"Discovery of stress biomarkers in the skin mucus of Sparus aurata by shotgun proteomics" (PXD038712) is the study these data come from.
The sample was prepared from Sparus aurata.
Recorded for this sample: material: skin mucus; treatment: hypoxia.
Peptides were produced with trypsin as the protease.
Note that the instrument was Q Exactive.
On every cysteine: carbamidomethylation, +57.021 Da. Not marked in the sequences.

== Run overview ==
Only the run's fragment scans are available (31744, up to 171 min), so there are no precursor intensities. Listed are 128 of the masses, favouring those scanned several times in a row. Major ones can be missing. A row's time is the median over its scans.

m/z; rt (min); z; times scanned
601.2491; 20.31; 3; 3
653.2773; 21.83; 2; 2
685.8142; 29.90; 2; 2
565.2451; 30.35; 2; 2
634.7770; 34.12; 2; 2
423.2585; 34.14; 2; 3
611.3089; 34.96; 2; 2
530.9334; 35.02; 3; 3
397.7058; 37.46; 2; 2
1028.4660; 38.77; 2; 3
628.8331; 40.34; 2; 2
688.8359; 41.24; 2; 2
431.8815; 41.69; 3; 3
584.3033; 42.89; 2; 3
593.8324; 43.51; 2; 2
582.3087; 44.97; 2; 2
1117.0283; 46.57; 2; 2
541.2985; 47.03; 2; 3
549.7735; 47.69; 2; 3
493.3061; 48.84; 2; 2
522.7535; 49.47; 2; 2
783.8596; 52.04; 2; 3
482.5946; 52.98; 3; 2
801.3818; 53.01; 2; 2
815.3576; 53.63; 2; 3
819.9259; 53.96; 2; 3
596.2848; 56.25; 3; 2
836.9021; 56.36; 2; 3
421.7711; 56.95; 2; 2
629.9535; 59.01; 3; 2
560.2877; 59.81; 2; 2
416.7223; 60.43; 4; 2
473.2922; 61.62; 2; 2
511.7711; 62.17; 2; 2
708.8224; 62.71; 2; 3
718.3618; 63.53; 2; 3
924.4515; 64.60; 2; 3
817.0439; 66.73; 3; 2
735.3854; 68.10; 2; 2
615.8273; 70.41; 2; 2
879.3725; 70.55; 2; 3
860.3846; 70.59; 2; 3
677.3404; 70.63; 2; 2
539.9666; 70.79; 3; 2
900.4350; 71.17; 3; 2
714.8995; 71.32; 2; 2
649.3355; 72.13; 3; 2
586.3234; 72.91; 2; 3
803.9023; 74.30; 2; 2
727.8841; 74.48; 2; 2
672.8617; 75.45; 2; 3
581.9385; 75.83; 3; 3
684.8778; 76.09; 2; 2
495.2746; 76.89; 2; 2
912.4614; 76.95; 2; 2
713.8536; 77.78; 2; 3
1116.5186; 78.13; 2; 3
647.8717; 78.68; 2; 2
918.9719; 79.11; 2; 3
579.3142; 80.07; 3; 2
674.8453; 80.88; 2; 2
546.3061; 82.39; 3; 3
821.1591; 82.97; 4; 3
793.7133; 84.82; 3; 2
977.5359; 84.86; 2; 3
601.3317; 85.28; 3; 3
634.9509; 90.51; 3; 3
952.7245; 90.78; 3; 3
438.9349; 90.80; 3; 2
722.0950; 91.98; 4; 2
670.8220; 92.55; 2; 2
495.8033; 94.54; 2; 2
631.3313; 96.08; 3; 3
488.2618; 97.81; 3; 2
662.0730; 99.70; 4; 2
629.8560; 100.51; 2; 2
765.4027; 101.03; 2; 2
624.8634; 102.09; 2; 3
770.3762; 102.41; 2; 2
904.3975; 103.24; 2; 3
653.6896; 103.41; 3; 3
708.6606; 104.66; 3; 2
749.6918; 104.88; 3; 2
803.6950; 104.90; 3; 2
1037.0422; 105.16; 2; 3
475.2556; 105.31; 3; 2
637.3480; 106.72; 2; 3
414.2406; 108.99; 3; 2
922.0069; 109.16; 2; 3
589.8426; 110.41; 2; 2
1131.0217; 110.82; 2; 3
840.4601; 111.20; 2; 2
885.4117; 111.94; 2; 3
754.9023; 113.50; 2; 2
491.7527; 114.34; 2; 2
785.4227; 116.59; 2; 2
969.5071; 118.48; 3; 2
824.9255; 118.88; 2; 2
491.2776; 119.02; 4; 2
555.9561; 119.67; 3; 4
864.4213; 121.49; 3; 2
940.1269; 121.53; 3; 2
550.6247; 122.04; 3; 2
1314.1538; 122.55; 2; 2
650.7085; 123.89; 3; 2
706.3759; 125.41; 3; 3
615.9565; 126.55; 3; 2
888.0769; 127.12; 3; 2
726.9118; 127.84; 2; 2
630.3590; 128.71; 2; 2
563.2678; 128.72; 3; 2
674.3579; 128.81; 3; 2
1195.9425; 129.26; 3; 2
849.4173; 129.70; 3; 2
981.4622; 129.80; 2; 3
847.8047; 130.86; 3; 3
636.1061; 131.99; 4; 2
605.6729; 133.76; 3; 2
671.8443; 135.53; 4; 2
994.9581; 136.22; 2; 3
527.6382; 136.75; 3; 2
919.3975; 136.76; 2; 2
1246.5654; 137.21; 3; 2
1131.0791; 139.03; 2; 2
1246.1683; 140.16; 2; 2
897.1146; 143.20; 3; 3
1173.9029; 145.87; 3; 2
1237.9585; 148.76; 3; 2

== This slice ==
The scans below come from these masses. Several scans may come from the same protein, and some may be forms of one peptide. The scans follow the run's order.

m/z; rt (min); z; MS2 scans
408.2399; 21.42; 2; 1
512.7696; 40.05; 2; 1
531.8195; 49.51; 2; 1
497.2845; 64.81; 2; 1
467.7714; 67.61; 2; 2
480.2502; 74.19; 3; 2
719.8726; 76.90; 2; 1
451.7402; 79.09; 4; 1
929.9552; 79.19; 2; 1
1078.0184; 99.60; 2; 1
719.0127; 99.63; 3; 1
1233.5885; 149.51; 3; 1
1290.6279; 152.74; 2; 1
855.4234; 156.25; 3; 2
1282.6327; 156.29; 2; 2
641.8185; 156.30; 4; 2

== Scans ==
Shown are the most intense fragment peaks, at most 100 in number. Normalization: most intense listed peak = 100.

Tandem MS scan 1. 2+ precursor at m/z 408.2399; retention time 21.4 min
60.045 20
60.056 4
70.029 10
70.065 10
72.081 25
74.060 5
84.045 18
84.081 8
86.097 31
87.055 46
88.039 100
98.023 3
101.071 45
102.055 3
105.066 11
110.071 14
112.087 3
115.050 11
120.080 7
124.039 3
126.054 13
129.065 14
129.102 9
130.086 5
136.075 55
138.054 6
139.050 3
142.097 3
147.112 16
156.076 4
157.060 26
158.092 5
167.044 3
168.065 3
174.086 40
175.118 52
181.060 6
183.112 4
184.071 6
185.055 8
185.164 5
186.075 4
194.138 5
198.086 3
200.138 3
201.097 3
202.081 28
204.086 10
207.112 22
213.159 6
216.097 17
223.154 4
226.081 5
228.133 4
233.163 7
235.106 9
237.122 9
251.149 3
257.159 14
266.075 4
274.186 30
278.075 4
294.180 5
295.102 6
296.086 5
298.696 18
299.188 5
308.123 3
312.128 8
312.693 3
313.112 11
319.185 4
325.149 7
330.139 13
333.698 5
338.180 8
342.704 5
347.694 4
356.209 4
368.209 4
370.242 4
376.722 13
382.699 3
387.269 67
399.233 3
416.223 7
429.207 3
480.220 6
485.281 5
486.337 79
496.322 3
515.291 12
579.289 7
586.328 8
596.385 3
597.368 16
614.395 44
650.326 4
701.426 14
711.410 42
Peak identities: {"175.118": "y1", "274.186": "y2", "387.269": "y3", "486.337": "y4", "614.395": "y5", "701.426": "y6", "202.081": "b2", "330.139": "b3", "429.207": "b4", "158.092": "y1-NH3", "257.159": "y2-NH3", "370.242": "y3-NH3", "597.368": "y5-NH3", "299.188": "y5-NH3^2", "342.704": "y6-NH3^2", "184.071": "b2-H2O", "185.055": "b2-NH3", "312.128": "b3-H2O", "313.112": "b3-NH3", "87.055": "a1", "174.086": "a2", "399.233": "precursor-H2O^2", "185.164": "VI-CO internal", "198.086": "SQ-H2O internal", "200.138": "QV-CO internal", "213.159": "VI internal", "216.097": "SQ internal", "228.133": "QV internal", "60.045": "imm. S", "72.081": "imm. V", "84.045": "imm. Q-NH3", "86.097": "imm. L/I", "101.071": "imm. Q", "112.087": "imm. R-NH3"}
Best hit: NSQVIVR
Match probability: 99%
From: Complement C1q-like protein 4 (LOC115589657, A0A671VUY3)

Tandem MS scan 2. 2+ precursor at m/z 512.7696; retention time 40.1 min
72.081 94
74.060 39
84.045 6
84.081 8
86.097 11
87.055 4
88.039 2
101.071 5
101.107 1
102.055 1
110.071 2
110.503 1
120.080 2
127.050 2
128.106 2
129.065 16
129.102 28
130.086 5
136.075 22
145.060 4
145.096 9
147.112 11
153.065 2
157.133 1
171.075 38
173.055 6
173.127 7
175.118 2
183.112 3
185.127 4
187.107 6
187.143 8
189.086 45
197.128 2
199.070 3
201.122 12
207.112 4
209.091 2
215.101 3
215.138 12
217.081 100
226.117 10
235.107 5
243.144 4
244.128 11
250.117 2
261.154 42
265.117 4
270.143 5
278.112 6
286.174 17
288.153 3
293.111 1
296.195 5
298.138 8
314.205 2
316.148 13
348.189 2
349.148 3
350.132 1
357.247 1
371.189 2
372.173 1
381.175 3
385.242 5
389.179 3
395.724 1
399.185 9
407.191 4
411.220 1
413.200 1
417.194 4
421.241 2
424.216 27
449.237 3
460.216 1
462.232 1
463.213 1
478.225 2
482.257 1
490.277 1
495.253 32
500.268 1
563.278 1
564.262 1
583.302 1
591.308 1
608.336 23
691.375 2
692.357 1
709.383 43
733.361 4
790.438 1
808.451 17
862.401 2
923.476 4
Peak identities: {"147.112": "y1", "261.154": "y2", "424.216": "y3", "495.253": "y4", "608.336": "y5", "709.383": "y6", "808.451": "y7", "923.476": "y8", "217.081": "b2", "316.148": "b3", "417.194": "b4", "129.102": "y1-H2O", "130.086": "y1-NH3", "243.144": "y2-H2O", "244.128": "y2-NH3", "407.191": "y3-NH3", "478.225": "y4-NH3", "591.308": "y5-NH3", "691.375": "y6-H2O", "692.357": "y6-NH3", "790.438": "y7-H2O", "395.724": "y7-H2O^2", "199.070": "b2-H2O", "298.138": "b3-H2O", "399.185": "b4-H2O", "583.302": "b6-H2O", "74.060": "a1", "189.086": "a2", "288.153": "a3", "157.133": "LA-CO internal", "173.127": "VT-CO internal", "183.112": "VT-H2O internal", "185.127": "LA internal", "187.107": "DV-CO internal", "187.143": "TL-CO internal", "197.128": "TL-H2O internal", "201.122": "VT internal", "207.112": "AY-CO internal", "215.101": "DV internal", "215.138": "TL internal", "235.107": "AY internal", "250.117": "YN-CO internal", "278.112": "YN internal", "286.174": "TLA internal", "296.195": "VTL-H2O internal", "314.205": "VTL internal", "348.189": "LAY internal", "349.148": "AYN internal", "385.242": "VTLA internal", "449.237": "TLAY internal", "462.232": "LAYN internal", "72.081": "imm. V", "84.081": "imm. K-NH3", "86.097": "imm. L/I", "87.055": "imm. N", "88.039": "imm. D", "101.107": "imm. K", "136.075": "imm. Y"}
Best hit: TDVTLAYNK
Match probability: 99%
From: Complement C1q-like protein 4 (LOC115589657, A0A671VUY3)

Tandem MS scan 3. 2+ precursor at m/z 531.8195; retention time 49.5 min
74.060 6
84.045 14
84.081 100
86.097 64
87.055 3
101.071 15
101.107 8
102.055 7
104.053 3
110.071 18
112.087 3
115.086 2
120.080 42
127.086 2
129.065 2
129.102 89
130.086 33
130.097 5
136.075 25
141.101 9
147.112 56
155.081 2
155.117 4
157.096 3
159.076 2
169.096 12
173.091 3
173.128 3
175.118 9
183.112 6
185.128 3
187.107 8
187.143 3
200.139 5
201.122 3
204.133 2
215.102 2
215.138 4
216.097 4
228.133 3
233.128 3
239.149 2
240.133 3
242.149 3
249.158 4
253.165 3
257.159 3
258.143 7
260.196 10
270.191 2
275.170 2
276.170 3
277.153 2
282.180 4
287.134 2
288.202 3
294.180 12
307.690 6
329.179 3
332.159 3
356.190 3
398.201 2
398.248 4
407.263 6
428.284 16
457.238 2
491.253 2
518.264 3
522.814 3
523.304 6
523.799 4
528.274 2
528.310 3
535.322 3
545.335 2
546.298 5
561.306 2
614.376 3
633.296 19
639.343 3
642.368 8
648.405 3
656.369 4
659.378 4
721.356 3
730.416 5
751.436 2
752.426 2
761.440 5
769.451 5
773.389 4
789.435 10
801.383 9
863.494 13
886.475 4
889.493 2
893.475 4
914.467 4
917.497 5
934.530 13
Peak identities: {"147.112": "y1", "294.180": "y2", "407.263": "y3", "535.322": "y4", "648.405": "y5", "863.494": "y7", "934.530": "y8", "200.139": "b2", "528.310": "b5", "656.369": "b6", "769.451": "b7", "129.102": "y1-H2O", "130.086": "y1-NH3", "276.170": "y2-H2O", "277.153": "y2-NH3", "917.497": "y8-NH3", "183.112": "b2-NH3", "398.201": "b4-NH3", "639.343": "b6-NH3", "751.436": "b7-H2O", "752.426": "b7-NH3", "101.107": "a1", "522.814": "precursor-H2O^2", "523.304": "precursor-NH3^2", "287.134": "ATN internal", "329.179": "TNL internal", "356.190": "NLQ internal", "457.238": "TNLQ internal", "74.060": "imm. T", "84.045": "imm. Q-NH3", "84.081": "imm. K-NH3", "86.097": "imm. L/I", "87.055": "imm. N", "101.071": "imm. Q", "120.080": "imm. F"}
Best hit: KATNLQLFK
Match probability: 99%
From: Complement C1q-like protein 4 (LOC115589657, A0A671VUY3)
Probable co-eluting peptide: DVFRDPALK, charge 2, m/z 530.79; its peaks: b2 215.102, y2 260.196, y4 428.284, b5 633.296, b7 801.383, b8 914.467

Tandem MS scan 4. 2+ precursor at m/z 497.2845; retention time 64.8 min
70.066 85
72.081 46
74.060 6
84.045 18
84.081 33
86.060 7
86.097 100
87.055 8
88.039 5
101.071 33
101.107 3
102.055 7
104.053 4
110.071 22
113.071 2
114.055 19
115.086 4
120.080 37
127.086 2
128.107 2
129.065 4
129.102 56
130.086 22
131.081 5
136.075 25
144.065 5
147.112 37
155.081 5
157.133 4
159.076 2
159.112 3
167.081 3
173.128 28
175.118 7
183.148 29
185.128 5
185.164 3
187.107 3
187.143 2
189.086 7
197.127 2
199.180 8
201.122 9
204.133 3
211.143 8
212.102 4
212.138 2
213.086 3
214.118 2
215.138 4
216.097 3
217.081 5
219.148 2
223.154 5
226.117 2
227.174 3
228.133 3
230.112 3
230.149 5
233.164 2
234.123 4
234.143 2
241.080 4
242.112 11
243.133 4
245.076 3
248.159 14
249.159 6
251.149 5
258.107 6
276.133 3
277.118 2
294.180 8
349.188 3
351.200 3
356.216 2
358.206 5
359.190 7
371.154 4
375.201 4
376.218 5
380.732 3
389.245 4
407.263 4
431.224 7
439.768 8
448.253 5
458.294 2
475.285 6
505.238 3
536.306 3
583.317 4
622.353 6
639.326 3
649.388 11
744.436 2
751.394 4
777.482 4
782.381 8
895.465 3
Peak identities: {"147.112": "y1", "294.180": "y2", "407.263": "y3", "536.306": "y4", "649.388": "y5", "777.482": "y6", "389.245": "y6^2", "439.768": "y7^2", "217.081": "b2", "129.102": "y1-H2O", "130.086": "y1-NH3", "380.732": "y6-NH3^2", "88.039": "a1", "189.086": "a2", "356.216": "LEL internal", "74.060": "imm. T", "84.045": "imm. E-H2O", "84.081": "imm. K-NH3", "86.097": "imm. L/I", "101.107": "imm. K", "102.055": "imm. E", "120.080": "imm. F"}
Best hit: DTKLELFK
Match probability: 99%
From: a variant or close relative of Complement C1q-like protein 4 (LOC115589657, A0A671VUY3)

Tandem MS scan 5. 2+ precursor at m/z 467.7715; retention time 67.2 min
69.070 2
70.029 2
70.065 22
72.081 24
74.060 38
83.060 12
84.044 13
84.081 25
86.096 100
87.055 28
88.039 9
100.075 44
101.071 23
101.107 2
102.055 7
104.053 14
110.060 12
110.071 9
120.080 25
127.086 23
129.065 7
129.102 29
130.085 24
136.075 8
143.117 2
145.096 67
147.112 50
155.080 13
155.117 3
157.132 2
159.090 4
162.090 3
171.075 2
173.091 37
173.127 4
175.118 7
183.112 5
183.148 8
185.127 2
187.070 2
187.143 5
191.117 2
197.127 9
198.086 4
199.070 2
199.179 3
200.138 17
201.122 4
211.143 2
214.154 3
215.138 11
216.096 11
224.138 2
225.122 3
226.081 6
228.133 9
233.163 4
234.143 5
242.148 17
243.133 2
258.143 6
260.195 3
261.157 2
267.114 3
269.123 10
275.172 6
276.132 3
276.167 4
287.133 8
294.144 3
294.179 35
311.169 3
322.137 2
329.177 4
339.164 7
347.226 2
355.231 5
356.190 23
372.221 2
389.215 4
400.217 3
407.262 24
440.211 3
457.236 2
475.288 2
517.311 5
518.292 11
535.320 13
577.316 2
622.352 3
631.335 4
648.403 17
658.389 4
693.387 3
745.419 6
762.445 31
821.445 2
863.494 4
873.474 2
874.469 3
Relative to scan 3, the neutral mass is about 128.10 Da lighter. Shared peaks include that scan's y1, y2, y3, y4, y5 and y7. Moved by the same mass: that scan's b5 to 400.217 (b4 here).
Peak identities: {"147.112": "y1", "294.179": "y2", "407.262": "y3", "535.320": "y4", "648.403": "y5", "762.445": "y6", "863.494": "y7", "173.091": "b2", "287.133": "b3", "400.217": "b4", "129.102": "y1-H2O", "130.085": "y1-NH3", "276.167": "y2-H2O", "517.311": "y4-H2O", "518.292": "y4-NH3", "745.419": "y6-NH3", "155.080": "b2-H2O", "269.123": "b3-H2O", "145.096": "a2", "372.221": "a4", "198.086": "TN-H2O internal", "200.138": "NL-CO internal", "214.154": "LQ-CO internal", "216.096": "TN internal", "228.133": "NL internal", "233.163": "LF-CO internal", "242.148": "LQ internal", "261.157": "LF internal", "311.169": "TNL-H2O internal", "329.177": "TNL internal", "355.231": "LQL internal", "356.190": "NLQ internal", "389.215": "QLF internal", "457.236": "TNLQ internal", "74.060": "imm. T", "84.044": "imm. Q-NH3", "84.081": "imm. K-NH3", "86.096": "imm. L/I", "87.055": "imm. N", "101.071": "imm. Q", "101.107": "imm. K", "120.080": "imm. F"}
Best hit: ATNLQLFK
Match probability: 99%
From: Complement C1q-like protein 4 (LOC115589657, A0A671VUY3)

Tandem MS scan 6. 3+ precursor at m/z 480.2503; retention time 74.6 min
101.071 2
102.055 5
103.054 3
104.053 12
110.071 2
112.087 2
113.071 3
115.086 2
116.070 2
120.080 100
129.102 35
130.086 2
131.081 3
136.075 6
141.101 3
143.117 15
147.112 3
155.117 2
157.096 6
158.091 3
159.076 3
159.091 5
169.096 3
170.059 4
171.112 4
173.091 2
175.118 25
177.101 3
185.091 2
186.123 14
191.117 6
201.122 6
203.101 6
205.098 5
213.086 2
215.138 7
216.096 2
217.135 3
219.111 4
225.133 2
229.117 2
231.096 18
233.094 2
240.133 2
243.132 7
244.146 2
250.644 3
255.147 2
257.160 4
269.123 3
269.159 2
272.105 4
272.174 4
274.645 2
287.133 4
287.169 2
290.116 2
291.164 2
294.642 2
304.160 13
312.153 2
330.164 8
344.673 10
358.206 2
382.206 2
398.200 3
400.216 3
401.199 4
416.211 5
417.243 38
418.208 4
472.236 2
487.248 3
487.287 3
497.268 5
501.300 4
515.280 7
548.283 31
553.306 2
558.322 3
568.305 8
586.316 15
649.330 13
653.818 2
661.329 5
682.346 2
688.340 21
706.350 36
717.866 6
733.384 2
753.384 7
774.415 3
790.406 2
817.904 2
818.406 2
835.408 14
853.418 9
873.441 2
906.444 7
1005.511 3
Peak identities: {"175.118": "y1", "304.160": "y2", "417.243": "y3", "548.283": "y4", "274.645": "y4^2", "649.330": "y5", "706.350": "y6", "853.418": "y7", "186.123": "b2", "287.169": "b3", "416.211": "b4", "515.280": "b5", "586.316": "b6", "733.384": "b7", "790.406": "b8", "158.091": "y1-NH3", "287.133": "y2-NH3", "400.216": "y3-NH3", "688.340": "y6-H2O", "344.673": "y6-H2O^2", "835.408": "y7-H2O", "418.208": "y7-H2O^2", "906.444": "y8-H2O", "1005.511": "y9-H2O", "682.346": "y12-H2O^2", "169.096": "b2-NH3", "269.159": "b3-H2O", "398.200": "b4-H2O", "497.268": "b5-H2O", "568.305": "b6-H2O", "873.441": "b9-H2O", "487.287": "a5", "558.322": "a6", "131.081": "GT-CO internal", "143.117": "VA-CO internal", "159.076": "GT internal", "171.112": "VA internal", "177.101": "FG-CO internal", "191.117": "AF-CO internal", "201.122": "EV-CO internal", "203.101": "TE-CO internal", "205.098": "FG internal", "213.086": "TE-H2O internal", "215.138": "LE-CO internal", "219.111": "AF internal", "229.117": "EV internal", "231.096": "TE internal", "233.094": "TM internal", "243.132": "LE internal", "272.105": "GTM-H2O internal", "290.116": "GTM internal", "312.153": "TEV-H2O internal", "330.164": "TEV internal", "401.199": "TEVA internal", "102.055": "imm. E", "104.053": "imm. M", "112.087": "imm. R-NH3", "120.080": "imm. F"}
Best hit: GKTEVAFGTMLER
Match probability: 99%
From: a variant or close relative of Complement C1q-like protein 4 (LOC115589657, A0A671VUY3)

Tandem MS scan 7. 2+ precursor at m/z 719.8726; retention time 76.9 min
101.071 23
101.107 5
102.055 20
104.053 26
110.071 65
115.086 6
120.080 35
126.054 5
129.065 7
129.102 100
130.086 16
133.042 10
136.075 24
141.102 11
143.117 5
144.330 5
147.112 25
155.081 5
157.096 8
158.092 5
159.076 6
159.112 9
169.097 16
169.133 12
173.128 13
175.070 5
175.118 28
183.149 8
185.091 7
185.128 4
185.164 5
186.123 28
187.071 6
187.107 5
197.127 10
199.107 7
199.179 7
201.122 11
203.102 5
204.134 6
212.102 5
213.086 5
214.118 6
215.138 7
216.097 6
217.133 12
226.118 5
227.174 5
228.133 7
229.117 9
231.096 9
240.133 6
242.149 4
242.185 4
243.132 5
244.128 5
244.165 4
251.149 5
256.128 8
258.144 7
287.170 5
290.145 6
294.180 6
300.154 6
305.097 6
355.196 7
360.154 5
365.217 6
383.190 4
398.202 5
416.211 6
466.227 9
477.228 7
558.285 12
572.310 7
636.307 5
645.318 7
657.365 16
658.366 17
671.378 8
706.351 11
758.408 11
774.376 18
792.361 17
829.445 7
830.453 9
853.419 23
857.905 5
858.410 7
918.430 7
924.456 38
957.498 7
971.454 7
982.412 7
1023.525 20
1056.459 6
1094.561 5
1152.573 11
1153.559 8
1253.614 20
Same neutral mass as scan 6, at another charge, but 2 min later. Recurring here: scan 6's b2, b3, b4, y1, y6 and y7.
Peak identities: {"175.118": "y1", "706.351": "y6", "853.419": "y7", "924.456": "y8", "1023.525": "y9", "1152.573": "y10", "1253.614": "y11", "186.123": "b2", "287.170": "b3", "416.211": "b4", "158.092": "y1-NH3", "169.097": "b2-NH3", "398.202": "b4-H2O", "300.154": "EVA internal", "101.107": "imm. K", "102.055": "imm. E", "104.053": "imm. M", "120.080": "imm. F"}
Best hit: GKTEVAFGTMLER
Match probability: 99%
From: a variant or close relative of Complement C1q-like protein 4 (LOC115589657, A0A671VUY3)

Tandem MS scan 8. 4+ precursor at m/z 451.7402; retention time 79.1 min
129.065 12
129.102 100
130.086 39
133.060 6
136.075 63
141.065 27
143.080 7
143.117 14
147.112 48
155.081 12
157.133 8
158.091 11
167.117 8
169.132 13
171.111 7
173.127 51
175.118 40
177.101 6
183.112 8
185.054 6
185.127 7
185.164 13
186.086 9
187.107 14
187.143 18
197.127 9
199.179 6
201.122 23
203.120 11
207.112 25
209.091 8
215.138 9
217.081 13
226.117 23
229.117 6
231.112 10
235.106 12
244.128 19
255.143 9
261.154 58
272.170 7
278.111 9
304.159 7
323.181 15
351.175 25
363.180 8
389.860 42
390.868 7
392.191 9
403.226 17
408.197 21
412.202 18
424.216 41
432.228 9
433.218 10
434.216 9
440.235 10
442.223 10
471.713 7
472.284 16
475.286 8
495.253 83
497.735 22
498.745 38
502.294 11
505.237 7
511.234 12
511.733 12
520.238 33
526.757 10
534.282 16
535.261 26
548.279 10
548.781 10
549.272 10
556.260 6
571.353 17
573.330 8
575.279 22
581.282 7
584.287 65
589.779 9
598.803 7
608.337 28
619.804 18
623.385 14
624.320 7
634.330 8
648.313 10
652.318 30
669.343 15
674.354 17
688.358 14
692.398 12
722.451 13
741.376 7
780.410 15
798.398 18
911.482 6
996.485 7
Relative to scan 2, the neutral mass is about 779.41 Da heavier. Shared peaks include scan 2's y1, y2, y3, y4 and y5. Moved by the same mass: scan 2's b2 to 996.485 (b10 here).
Peak identities: {"147.112": "y1", "261.154": "y2", "424.216": "y3", "495.253": "y4", "608.337": "y5", "351.175": "b4", "408.197": "b5", "652.318": "b7", "780.410": "b8", "996.485": "b10", "498.745": "b10^2", "548.279": "b11^2", "598.803": "b12^2", "129.102": "y1-H2O", "130.086": "y1-NH3", "244.128": "y2-NH3", "432.228": "b9-H2O^2", "323.181": "a4", "624.320": "a7", "688.358": "PFKTDV internal", "136.075": "imm. Y", "548.781": "b11^2 M+1"}
Best hit: GGVHGPFKTDVTLAYNK
Match probability: 99%
From: Complement C1q-like protein 4 (LOC115589657, A0A671VUY3)

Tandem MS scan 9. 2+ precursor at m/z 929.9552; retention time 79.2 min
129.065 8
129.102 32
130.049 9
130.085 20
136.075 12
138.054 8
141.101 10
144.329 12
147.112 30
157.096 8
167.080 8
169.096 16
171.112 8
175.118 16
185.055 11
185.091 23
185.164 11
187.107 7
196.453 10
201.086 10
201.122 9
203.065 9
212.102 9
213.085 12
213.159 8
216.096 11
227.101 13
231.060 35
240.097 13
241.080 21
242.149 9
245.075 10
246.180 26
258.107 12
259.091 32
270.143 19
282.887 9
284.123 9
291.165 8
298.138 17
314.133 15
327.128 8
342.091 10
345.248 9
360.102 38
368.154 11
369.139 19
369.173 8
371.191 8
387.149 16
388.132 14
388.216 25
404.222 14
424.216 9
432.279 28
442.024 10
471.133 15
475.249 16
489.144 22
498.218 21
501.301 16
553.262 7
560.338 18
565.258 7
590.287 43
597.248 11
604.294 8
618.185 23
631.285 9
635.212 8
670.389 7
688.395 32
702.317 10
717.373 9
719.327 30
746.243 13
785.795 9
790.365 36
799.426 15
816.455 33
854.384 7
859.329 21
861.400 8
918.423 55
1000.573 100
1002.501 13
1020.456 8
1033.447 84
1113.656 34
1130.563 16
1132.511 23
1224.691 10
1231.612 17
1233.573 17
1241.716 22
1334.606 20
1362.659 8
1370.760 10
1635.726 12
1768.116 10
Peak identities: {"147.112": "y1", "246.180": "y2", "345.248": "y3", "432.279": "y4", "560.338": "y5", "688.395": "y6", "816.455": "y7", "1000.573": "y9", "1113.656": "y10", "1241.716": "y11", "1370.760": "y12", "231.060": "b2", "360.102": "b3", "489.144": "b4", "618.185": "b5", "746.243": "b6", "859.329": "b7", "129.102": "y1-H2O", "130.085": "y1-NH3", "670.389": "y6-H2O", "799.426": "y7-NH3", "1224.691": "y11-NH3", "342.091": "b3-H2O", "471.133": "b4-H2O", "203.065": "a2", "369.139": "EEQ-H2O internal", "371.191": "EQL internal", "387.149": "EEQ internal", "388.132": "EEE internal"}
Best hit: DDEEEQLALQQQSVVK
Match probability: 99%
From: Phosducin-like protein 3 (PDCL3, A0A671W641)

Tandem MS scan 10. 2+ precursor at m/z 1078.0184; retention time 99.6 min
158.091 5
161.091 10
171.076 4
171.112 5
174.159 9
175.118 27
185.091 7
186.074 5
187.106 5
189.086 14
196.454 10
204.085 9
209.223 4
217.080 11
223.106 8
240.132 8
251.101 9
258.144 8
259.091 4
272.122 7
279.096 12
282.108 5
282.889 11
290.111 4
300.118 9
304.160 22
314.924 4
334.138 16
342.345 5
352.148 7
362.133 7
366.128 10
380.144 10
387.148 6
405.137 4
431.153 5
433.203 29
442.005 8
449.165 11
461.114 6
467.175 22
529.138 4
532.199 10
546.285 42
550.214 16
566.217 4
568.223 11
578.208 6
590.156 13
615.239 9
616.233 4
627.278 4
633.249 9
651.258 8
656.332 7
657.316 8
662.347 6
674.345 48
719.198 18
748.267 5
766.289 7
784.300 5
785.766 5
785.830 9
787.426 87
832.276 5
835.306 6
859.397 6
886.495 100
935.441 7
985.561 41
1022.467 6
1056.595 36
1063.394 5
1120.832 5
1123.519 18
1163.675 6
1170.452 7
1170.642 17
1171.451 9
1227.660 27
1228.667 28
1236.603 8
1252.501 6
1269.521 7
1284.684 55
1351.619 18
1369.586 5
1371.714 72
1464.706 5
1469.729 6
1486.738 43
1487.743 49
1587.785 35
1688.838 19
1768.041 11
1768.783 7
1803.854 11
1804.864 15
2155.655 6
Peak identities: {"175.118": "y1", "304.160": "y2", "433.203": "y3", "546.285": "y4", "674.345": "y5", "787.426": "y6", "886.495": "y7", "985.561": "y8", "1056.595": "y9", "1170.642": "y10", "1227.660": "y11", "1284.684": "y12", "1371.714": "y13", "1486.738": "y14", "1587.785": "y15", "1688.838": "y16", "1803.854": "y17", "189.086": "b2", "352.148": "b3", "467.175": "b4", "568.223": "b5", "784.300": "b7", "1170.452": "b12", "1269.521": "b13", "158.091": "y1-NH3", "656.332": "y5-H2O", "657.316": "y5-NH3", "1469.729": "y14-NH3", "171.076": "b2-H2O", "334.138": "b3-H2O", "449.165": "b4-H2O", "550.214": "b5-H2O", "651.258": "b6-H2O", "766.289": "b7-H2O", "1252.501": "b13-NH3", "161.091": "a2", "171.112": "AV internal", "217.080": "DT internal", "223.106": "SY-CO internal", "251.101": "SY internal", "259.091": "EE internal", "279.096": "YD internal", "362.133": "YDT-H2O internal", "366.128": "SYD internal", "380.144": "YDT internal", "1171.451": "b12 M+1", "1228.667": "y11 M+1", "1487.743": "y14 M+1", "1804.864": "y17 M+1"}
Best hit: TSYDTTDSGGNAVVLQLEER
Match probability: 90%
From: Complement C1q-like protein 4 (LOC115589657, A0A671VUY3)

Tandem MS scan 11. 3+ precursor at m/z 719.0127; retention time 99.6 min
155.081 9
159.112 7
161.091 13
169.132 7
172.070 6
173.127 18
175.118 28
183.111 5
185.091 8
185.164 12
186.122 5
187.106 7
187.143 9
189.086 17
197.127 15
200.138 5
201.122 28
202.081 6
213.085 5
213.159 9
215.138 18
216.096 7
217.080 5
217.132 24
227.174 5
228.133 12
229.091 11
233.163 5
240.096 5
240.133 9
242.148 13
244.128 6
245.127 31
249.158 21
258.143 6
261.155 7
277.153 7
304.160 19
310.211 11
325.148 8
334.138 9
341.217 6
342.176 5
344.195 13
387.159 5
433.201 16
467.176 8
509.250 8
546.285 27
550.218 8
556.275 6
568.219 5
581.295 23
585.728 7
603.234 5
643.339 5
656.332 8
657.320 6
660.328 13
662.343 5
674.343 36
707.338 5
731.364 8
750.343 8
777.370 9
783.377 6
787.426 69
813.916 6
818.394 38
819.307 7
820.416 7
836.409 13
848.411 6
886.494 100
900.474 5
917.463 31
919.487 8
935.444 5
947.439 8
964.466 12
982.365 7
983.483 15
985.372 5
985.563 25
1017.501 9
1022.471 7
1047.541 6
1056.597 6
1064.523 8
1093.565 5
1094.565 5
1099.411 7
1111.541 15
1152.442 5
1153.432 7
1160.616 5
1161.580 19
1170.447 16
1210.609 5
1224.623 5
The same neutral mass as scan 10, at another charge and at about the same time. Recurring here: that scan's y2, y3, y4, y5, y6, y7, y8 and y9.
Peak identities: {"175.118": "y1", "304.160": "y2", "433.201": "y3", "546.285": "y4", "674.343": "y5", "787.426": "y6", "886.494": "y7", "985.563": "y8", "1056.597": "y9", "189.086": "b2", "467.176": "b4", "568.219": "b5", "985.372": "b10", "1099.411": "b11", "1170.447": "b12", "656.332": "y5-H2O", "657.320": "y5-NH3", "836.409": "y16-NH3^2", "334.138": "b3-H2O", "1152.442": "b12-H2O", "161.091": "a2", "202.081": "SGG internal", "229.091": "GGN internal", "341.217": "VLQ internal", "342.176": "GNAV internal"}
Best hit: TSYDTTDSGGNAVVLQLEER
Match probability: 99%
From: Complement C1q-like protein 4 (LOC115589657, A0A671VUY3)

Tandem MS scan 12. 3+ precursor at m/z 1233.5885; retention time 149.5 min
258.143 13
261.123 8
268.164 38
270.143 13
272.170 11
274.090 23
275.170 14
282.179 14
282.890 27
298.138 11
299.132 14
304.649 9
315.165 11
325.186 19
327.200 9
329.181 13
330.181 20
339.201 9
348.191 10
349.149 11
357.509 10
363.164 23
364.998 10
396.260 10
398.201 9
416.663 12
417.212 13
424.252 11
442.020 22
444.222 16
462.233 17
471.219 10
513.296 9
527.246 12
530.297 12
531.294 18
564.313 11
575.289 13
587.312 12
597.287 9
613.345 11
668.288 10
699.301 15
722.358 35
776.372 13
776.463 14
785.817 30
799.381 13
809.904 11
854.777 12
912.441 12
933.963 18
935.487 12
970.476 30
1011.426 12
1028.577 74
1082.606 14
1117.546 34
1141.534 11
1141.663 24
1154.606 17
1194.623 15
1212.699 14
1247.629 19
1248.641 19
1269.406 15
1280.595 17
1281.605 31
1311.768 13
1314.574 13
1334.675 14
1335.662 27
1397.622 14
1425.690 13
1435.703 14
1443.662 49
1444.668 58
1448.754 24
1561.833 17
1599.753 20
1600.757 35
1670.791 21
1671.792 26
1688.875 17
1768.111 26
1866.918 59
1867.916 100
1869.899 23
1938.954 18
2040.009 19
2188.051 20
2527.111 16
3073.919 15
Peak identities: {"275.170": "y3", "575.289": "y5", "722.358": "y6", "970.476": "y8", "1117.546": "y9", "1280.595": "y10", "1443.662": "y11", "1599.753": "y13", "1670.791": "y14", "1866.918": "y16", "933.963": "y16^2", "348.191": "b3", "462.233": "b4", "258.143": "y3-NH3", "330.181": "b3-H2O", "444.222": "b4-H2O", "268.164": "APV internal", "270.143": "TAP internal", "325.186": "PVAG internal", "327.200": "VAGV internal", "329.181": "TNI internal", "339.201": "APVA internal", "363.164": "FTN internal", "417.212": "FTAP internal", "424.252": "PVAGV internal", "587.312": "PVAGVY internal", "1444.668": "y11 M+1", "1600.757": "y13 M+1", "1671.792": "y14 M+1", "1867.916": "y16 M+1"}
Best hit: VFTNIGDAYDSSSGVFTAPVAGVYYFTFFYHAGK
Match probability: 90%
From: Complement C1q-like protein 4 (LOC115589657, A0A671VUY3)
Probable co-eluting peptide: NSFGLAPAGPLQVLTPVGPNQSIEVALPLSTVGPVMK, charge 3, m/z 1233.68; its peaks: b3 349.149, y5 531.294, y10 1028.577, y11 1141.663, y12 1212.699, y13 1311.768

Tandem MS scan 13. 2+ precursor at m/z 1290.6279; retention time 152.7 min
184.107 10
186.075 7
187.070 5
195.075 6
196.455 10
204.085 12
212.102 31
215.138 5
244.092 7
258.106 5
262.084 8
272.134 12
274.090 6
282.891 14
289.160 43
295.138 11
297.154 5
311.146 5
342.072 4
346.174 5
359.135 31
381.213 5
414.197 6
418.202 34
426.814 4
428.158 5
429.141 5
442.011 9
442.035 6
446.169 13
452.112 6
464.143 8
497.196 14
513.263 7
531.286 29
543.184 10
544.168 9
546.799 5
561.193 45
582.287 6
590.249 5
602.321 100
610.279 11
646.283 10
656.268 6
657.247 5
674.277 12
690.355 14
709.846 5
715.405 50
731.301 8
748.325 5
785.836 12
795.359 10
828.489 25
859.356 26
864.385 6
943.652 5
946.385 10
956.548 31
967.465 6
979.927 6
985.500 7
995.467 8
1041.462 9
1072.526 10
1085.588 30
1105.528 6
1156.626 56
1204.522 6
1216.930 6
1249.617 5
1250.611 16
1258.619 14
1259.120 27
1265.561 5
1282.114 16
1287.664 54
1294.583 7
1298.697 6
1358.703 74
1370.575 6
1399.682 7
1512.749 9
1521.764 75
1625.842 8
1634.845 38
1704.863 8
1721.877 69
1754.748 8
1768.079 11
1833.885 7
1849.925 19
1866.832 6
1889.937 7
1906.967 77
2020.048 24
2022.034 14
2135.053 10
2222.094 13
Peak identities: {"289.160": "y2", "418.202": "y3", "531.286": "y4", "602.321": "y5", "715.405": "y6", "828.489": "y7", "956.548": "y8", "1085.588": "y9", "1156.626": "y10", "1287.664": "y11", "1358.703": "y12", "1521.764": "y13", "1634.845": "y14", "1721.877": "y15", "1849.925": "y16", "1906.967": "y17", "2020.048": "y18", "2135.053": "y19", "2222.094": "y20", "212.102": "b2", "359.135": "b3", "446.169": "b4", "561.193": "b5", "674.277": "b6", "731.301": "b7", "859.356": "b8", "946.385": "b9", "272.134": "y2-NH3", "1704.863": "y15-NH3", "1889.937": "y17-NH3", "195.075": "b2-NH3", "295.138": "b3-CH4SO", "428.158": "b4-H2O", "429.141": "b4-NH3", "497.196": "b5-CH4SO", "543.184": "b5-H2O", "544.168": "b5-NH3", "610.279": "b6-CH4SO", "656.268": "b6-H2O", "657.247": "b6-NH3", "795.359": "b8-CH4SO", "995.467": "b10-CH4SO", "1041.462": "b10-H2O", "1204.522": "b11-H2O", "184.107": "a2", "646.283": "a6", "1258.619": "precursor-CH4SO^2", "1282.114": "precursor-NH3^2", "244.092": "EN internal", "258.106": "EQ internal", "262.084": "NM(ox) internal", "414.197": "DLGQ internal", "464.143": "NM(ox)SD internal", "1259.120": "precursor-CH4SO^2 M+1"}
Best hit: PNM(ox)SDLGQSLYAMAEQLIALENR
Match probability: 95%
From: Complement C1q-like protein 4 (LOC115589657, A0A671VUY3)

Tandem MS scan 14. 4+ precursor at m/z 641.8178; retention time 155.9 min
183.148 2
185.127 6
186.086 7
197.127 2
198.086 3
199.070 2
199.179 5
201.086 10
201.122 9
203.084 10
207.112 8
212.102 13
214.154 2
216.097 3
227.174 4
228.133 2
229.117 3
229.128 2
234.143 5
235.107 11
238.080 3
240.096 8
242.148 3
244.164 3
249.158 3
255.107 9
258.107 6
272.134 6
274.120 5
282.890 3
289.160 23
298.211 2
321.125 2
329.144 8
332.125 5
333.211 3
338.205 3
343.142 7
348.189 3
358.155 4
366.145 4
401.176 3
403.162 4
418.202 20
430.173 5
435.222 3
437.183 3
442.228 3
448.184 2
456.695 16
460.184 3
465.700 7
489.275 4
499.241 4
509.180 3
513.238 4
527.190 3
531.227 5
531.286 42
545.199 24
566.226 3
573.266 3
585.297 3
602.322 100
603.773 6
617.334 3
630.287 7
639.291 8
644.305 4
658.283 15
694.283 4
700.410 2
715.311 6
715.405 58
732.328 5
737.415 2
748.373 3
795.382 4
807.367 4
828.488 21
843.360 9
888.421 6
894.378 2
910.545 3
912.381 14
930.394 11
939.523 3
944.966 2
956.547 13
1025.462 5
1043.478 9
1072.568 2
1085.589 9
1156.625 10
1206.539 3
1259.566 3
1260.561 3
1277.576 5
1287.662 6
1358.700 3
Against scan 13, the neutral mass is about 16.00 Da lighter. Shared peaks include that scan's y5, y6, y7, y8, y9, y10, y11 and y12. Shifted by that mass: scan 13's b3 to 343.142, b4 to 430.173, b5 to 545.199, b6 to 658.283, b8 to 843.360.
Peak identities: {"289.160": "y2", "418.202": "y3", "531.286": "y4", "602.322": "y5", "715.405": "y6", "828.488": "y7", "956.547": "y8", "1085.589": "y9", "1156.625": "y10", "1287.662": "y11", "1358.700": "y12", "212.102": "b2", "343.142": "b3", "430.173": "b4", "545.199": "b5", "658.283": "b6", "843.360": "b8", "930.394": "b9", "1043.478": "b10", "1206.539": "b11", "1277.576": "b12", "272.134": "y2-NH3", "401.176": "y3-NH3", "585.297": "y5-NH3", "939.523": "y8-NH3", "527.190": "b5-H2O", "912.381": "b9-H2O", "1025.462": "b10-H2O", "1259.566": "b12-H2O", "1260.561": "b12-NH3", "630.287": "a6", "185.127": "IA internal", "186.086": "GQ internal", "198.086": "QS-H2O internal", "199.179": "LI-CO internal", "201.086": "AE internal", "201.122": "SL internal", "203.084": "AM internal", "207.112": "YA-CO internal", "214.154": "QL-CO internal", "216.097": "QS internal", "227.174": "LI internal", "229.117": "DL internal", "235.107": "YA internal", "240.096": "EQ-H2O internal", "242.148": "QL internal", "258.107": "EQ internal", "274.120": "AMA internal", "298.211": "LIA internal", "329.144": "AEQ internal", "332.125": "MAE internal", "348.189": "LYA internal", "366.145": "YAM internal", "403.162": "AMAE internal", "435.222": "SLYA internal", "437.183": "YAMA internal", "442.228": "AEQL internal", "460.184": "MAEQ internal"}
Best hit: PNMSDLGQSLYAMAEQLIALENR
Match probability: 99%
From: Complement C1q-like protein 4 (LOC115589657, A0A671VUY3)

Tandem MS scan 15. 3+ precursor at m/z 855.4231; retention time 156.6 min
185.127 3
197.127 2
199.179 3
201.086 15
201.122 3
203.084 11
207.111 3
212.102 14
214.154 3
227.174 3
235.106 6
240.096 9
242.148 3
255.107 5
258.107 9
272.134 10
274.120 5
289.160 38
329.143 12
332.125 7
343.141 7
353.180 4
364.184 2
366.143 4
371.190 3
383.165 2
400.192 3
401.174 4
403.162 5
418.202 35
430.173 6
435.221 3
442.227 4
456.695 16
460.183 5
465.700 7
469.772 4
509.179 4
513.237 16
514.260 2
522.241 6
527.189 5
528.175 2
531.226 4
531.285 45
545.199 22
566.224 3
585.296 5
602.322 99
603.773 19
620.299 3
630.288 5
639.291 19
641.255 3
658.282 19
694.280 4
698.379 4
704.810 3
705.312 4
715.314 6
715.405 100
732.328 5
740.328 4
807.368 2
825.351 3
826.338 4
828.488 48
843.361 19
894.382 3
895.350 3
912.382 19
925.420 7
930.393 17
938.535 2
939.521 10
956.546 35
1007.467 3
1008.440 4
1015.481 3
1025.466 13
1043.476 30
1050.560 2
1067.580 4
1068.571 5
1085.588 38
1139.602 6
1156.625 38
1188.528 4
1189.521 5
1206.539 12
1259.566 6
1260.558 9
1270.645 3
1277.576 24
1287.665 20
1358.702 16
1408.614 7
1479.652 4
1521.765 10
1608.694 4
Same neutral mass as scan 14, in a different charge state. Recurring here: that scan's y5, y6, y7, y8, y9, y10, y11 and y12.
Peak identities: {"289.160": "y2", "418.202": "y3", "531.285": "y4", "602.322": "y5", "715.405": "y6", "828.488": "y7", "956.546": "y8", "1085.588": "y9", "1156.625": "y10", "1287.665": "y11", "1358.702": "y12", "1521.765": "y13", "212.102": "b2", "343.141": "b3", "430.173": "b4", "545.199": "b5", "658.282": "b6", "843.361": "b8", "930.393": "b9", "1043.476": "b10", "1206.539": "b11", "1277.576": "b12", "1408.614": "b13", "1479.652": "b14", "1608.694": "b15", "272.134": "y2-NH3", "400.192": "y3-H2O", "401.174": "y3-NH3", "514.260": "y4-NH3", "585.296": "y5-NH3", "698.379": "y6-NH3", "938.535": "y8-H2O", "939.521": "y8-NH3", "469.772": "y8-H2O^2", "1067.580": "y9-H2O", "1068.571": "y9-NH3", "1139.602": "y10-NH3", "1270.645": "y11-NH3", "527.189": "b5-H2O", "528.175": "b5-NH3", "641.255": "b6-NH3", "825.351": "b8-H2O", "826.338": "b8-NH3", "912.382": "b9-H2O", "1025.466": "b10-H2O", "1188.528": "b11-H2O", "1189.521": "b11-NH3", "1259.566": "b12-H2O", "1260.558": "b12-NH3", "630.288": "a6", "1015.481": "a10", "185.127": "IA internal", "199.179": "LI-CO internal", "201.086": "AE internal", "201.122": "SL internal", "203.084": "AM internal", "207.111": "YA-CO internal", "214.154": "QL-CO internal", "227.174": "LI internal", "235.106": "YA internal", "240.096": "EQ-H2O internal", "242.148": "QL internal", "258.107": "EQ internal", "274.120": "AMA internal", "329.143": "AEQ internal", "332.125": "MAE internal", "353.180": "EQL-H2O internal", "364.184": "SLY internal", "366.143": "YAM internal", "371.190": "EQL internal", "403.162": "AMAE internal", "435.221": "SLYA internal", "442.227": "AEQL internal", "460.183": "MAEQ internal"}
Best hit: PNMSDLGQSLYAMAEQLIALENR
Match probability: 99%
From: Complement C1q-like protein 4 (LOC115589657, A0A671VUY3)

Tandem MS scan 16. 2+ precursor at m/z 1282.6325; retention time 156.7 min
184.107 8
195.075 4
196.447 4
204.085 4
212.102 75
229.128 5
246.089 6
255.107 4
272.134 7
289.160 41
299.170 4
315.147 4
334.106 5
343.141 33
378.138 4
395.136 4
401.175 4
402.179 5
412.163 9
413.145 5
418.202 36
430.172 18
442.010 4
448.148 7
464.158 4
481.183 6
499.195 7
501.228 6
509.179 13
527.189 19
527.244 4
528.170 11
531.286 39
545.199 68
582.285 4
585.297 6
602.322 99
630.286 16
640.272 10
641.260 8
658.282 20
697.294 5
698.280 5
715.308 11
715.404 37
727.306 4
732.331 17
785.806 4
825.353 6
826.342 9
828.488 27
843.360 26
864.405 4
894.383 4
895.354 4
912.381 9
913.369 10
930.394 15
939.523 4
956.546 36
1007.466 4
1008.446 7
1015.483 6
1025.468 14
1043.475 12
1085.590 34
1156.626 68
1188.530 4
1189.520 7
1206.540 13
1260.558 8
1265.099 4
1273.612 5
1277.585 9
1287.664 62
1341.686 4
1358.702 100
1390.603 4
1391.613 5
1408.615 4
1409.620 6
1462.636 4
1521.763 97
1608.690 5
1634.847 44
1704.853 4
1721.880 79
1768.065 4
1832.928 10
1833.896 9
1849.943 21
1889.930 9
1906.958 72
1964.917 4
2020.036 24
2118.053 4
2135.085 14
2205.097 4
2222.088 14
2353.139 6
Same neutral mass as scan 15, at another charge and at about the same time. The peaks in common include that scan's y6, y7, y8, y9, y10, y11, y12 and y13.
Peak identities: {"289.160": "y2", "418.202": "y3", "531.286": "y4", "602.322": "y5", "715.404": "y6", "828.488": "y7", "956.546": "y8", "1085.590": "y9", "1156.626": "y10", "1287.664": "y11", "1358.702": "y12", "1521.763": "y13", "1634.847": "y14", "1721.880": "y15", "1849.943": "y16", "1906.958": "y17", "2020.036": "y18", "2135.085": "y19", "2222.088": "y20", "2353.139": "y21", "212.102": "b2", "343.141": "b3", "430.172": "b4", "545.199": "b5", "658.282": "b6", "715.308": "b7", "843.360": "b8", "930.394": "b9", "1043.475": "b10", "1206.540": "b11", "1277.585": "b12", "1408.615": "b13", "1608.690": "b15", "272.134": "y2-NH3", "401.175": "y3-NH3", "585.297": "y5-NH3", "939.523": "y8-NH3", "1341.686": "y12-NH3", "1704.853": "y15-NH3", "1889.930": "y17-NH3", "2118.053": "y19-NH3", "195.075": "b2-NH3", "412.163": "b4-H2O", "413.145": "b4-NH3", "527.189": "b5-H2O", "528.170": "b5-NH3", "640.272": "b6-H2O", "641.260": "b6-NH3", "697.294": "b7-H2O", "698.280": "b7-NH3", "825.353": "b8-H2O", "826.342": "b8-NH3", "912.381": "b9-H2O", "913.369": "b9-NH3", "1025.468": "b10-H2O", "1188.530": "b11-H2O", "1189.520": "b11-NH3", "1260.558": "b12-NH3", "1390.603": "b13-H2O", "1462.636": "b14-NH3", "184.107": "a2", "315.147": "a3", "402.179": "a4", "630.286": "a6", "1015.483": "a10", "1273.612": "precursor-H2O^2", "246.089": "NM internal", "299.170": "LGQ internal", "334.106": "MSD internal", "448.148": "NMSD internal", "1391.613": "b13-H2O M+1", "1409.620": "b13 M+1"}
Best hit: PNMSDLGQSLYAMAEQLIALENR
Match probability: 98%
From: Complement C1q-like protein 4 (LOC115589657, A0A671VUY3)

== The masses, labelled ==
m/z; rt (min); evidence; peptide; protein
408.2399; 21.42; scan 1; NSQVIVR; Complement C1q-like protein 4 (A0A671VUY3)
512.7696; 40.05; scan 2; TDVTLAYNK; Complement C1q-like protein 4 (A0A671VUY3)
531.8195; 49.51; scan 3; KATNLQLFK; Complement C1q-like protein 4 (A0A671VUY3)
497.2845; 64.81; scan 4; DTKLELFK; a variant or close relative of Complement C1q-like protein 4 (A0A671VUY3)
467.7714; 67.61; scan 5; ATNLQLFK; Complement C1q-like protein 4 (A0A671VUY3)
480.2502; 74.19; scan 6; GKTEVAFGTMLER; a variant or close relative of Complement C1q-like protein 4 (A0A671VUY3)
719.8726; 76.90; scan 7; GKTEVAFGTMLER; a variant or close relative of Complement C1q-like protein 4 (A0A671VUY3)
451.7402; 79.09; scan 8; GGVHGPFKTDVTLAYNK; Complement C1q-like protein 4 (A0A671VUY3)
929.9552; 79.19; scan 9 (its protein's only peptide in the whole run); DDEEEQLALQQQSVVK; PDCL3 (rests on one peptide)
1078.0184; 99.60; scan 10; TSYDTTDSGGNAVVLQLEER; Complement C1q-like protein 4 (A0A671VUY3)
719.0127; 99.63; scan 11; TSYDTTDSGGNAVVLQLEER; Complement C1q-like protein 4 (A0A671VUY3)
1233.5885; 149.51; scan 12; VFTNIGDAYDSSSGVFTAPVAGVYYFTFFYHAGK; Complement C1q-like protein 4 (A0A671VUY3)
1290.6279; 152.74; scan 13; PNM(ox)SDLGQSLYAMAEQLIALENR; Complement C1q-like protein 4 (A0A671VUY3)
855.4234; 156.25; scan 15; PNMSDLGQSLYAMAEQLIALENR; Complement C1q-like protein 4 (A0A671VUY3)
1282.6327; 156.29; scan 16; PNMSDLGQSLYAMAEQLIALENR; Complement C1q-like protein 4 (A0A671VUY3)
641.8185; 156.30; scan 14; PNMSDLGQSLYAMAEQLIALENR; Complement C1q-like protein 4 (A0A671VUY3)

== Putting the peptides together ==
- Scans 1, 2, 3, 4, 5, 6, 7, 8, 10, 11, 12, 13, 14, 15 and 16: 10 peptides of Complement C1q-like protein 4 (LOC115589657, A0A671VUY3) or of its close relatives.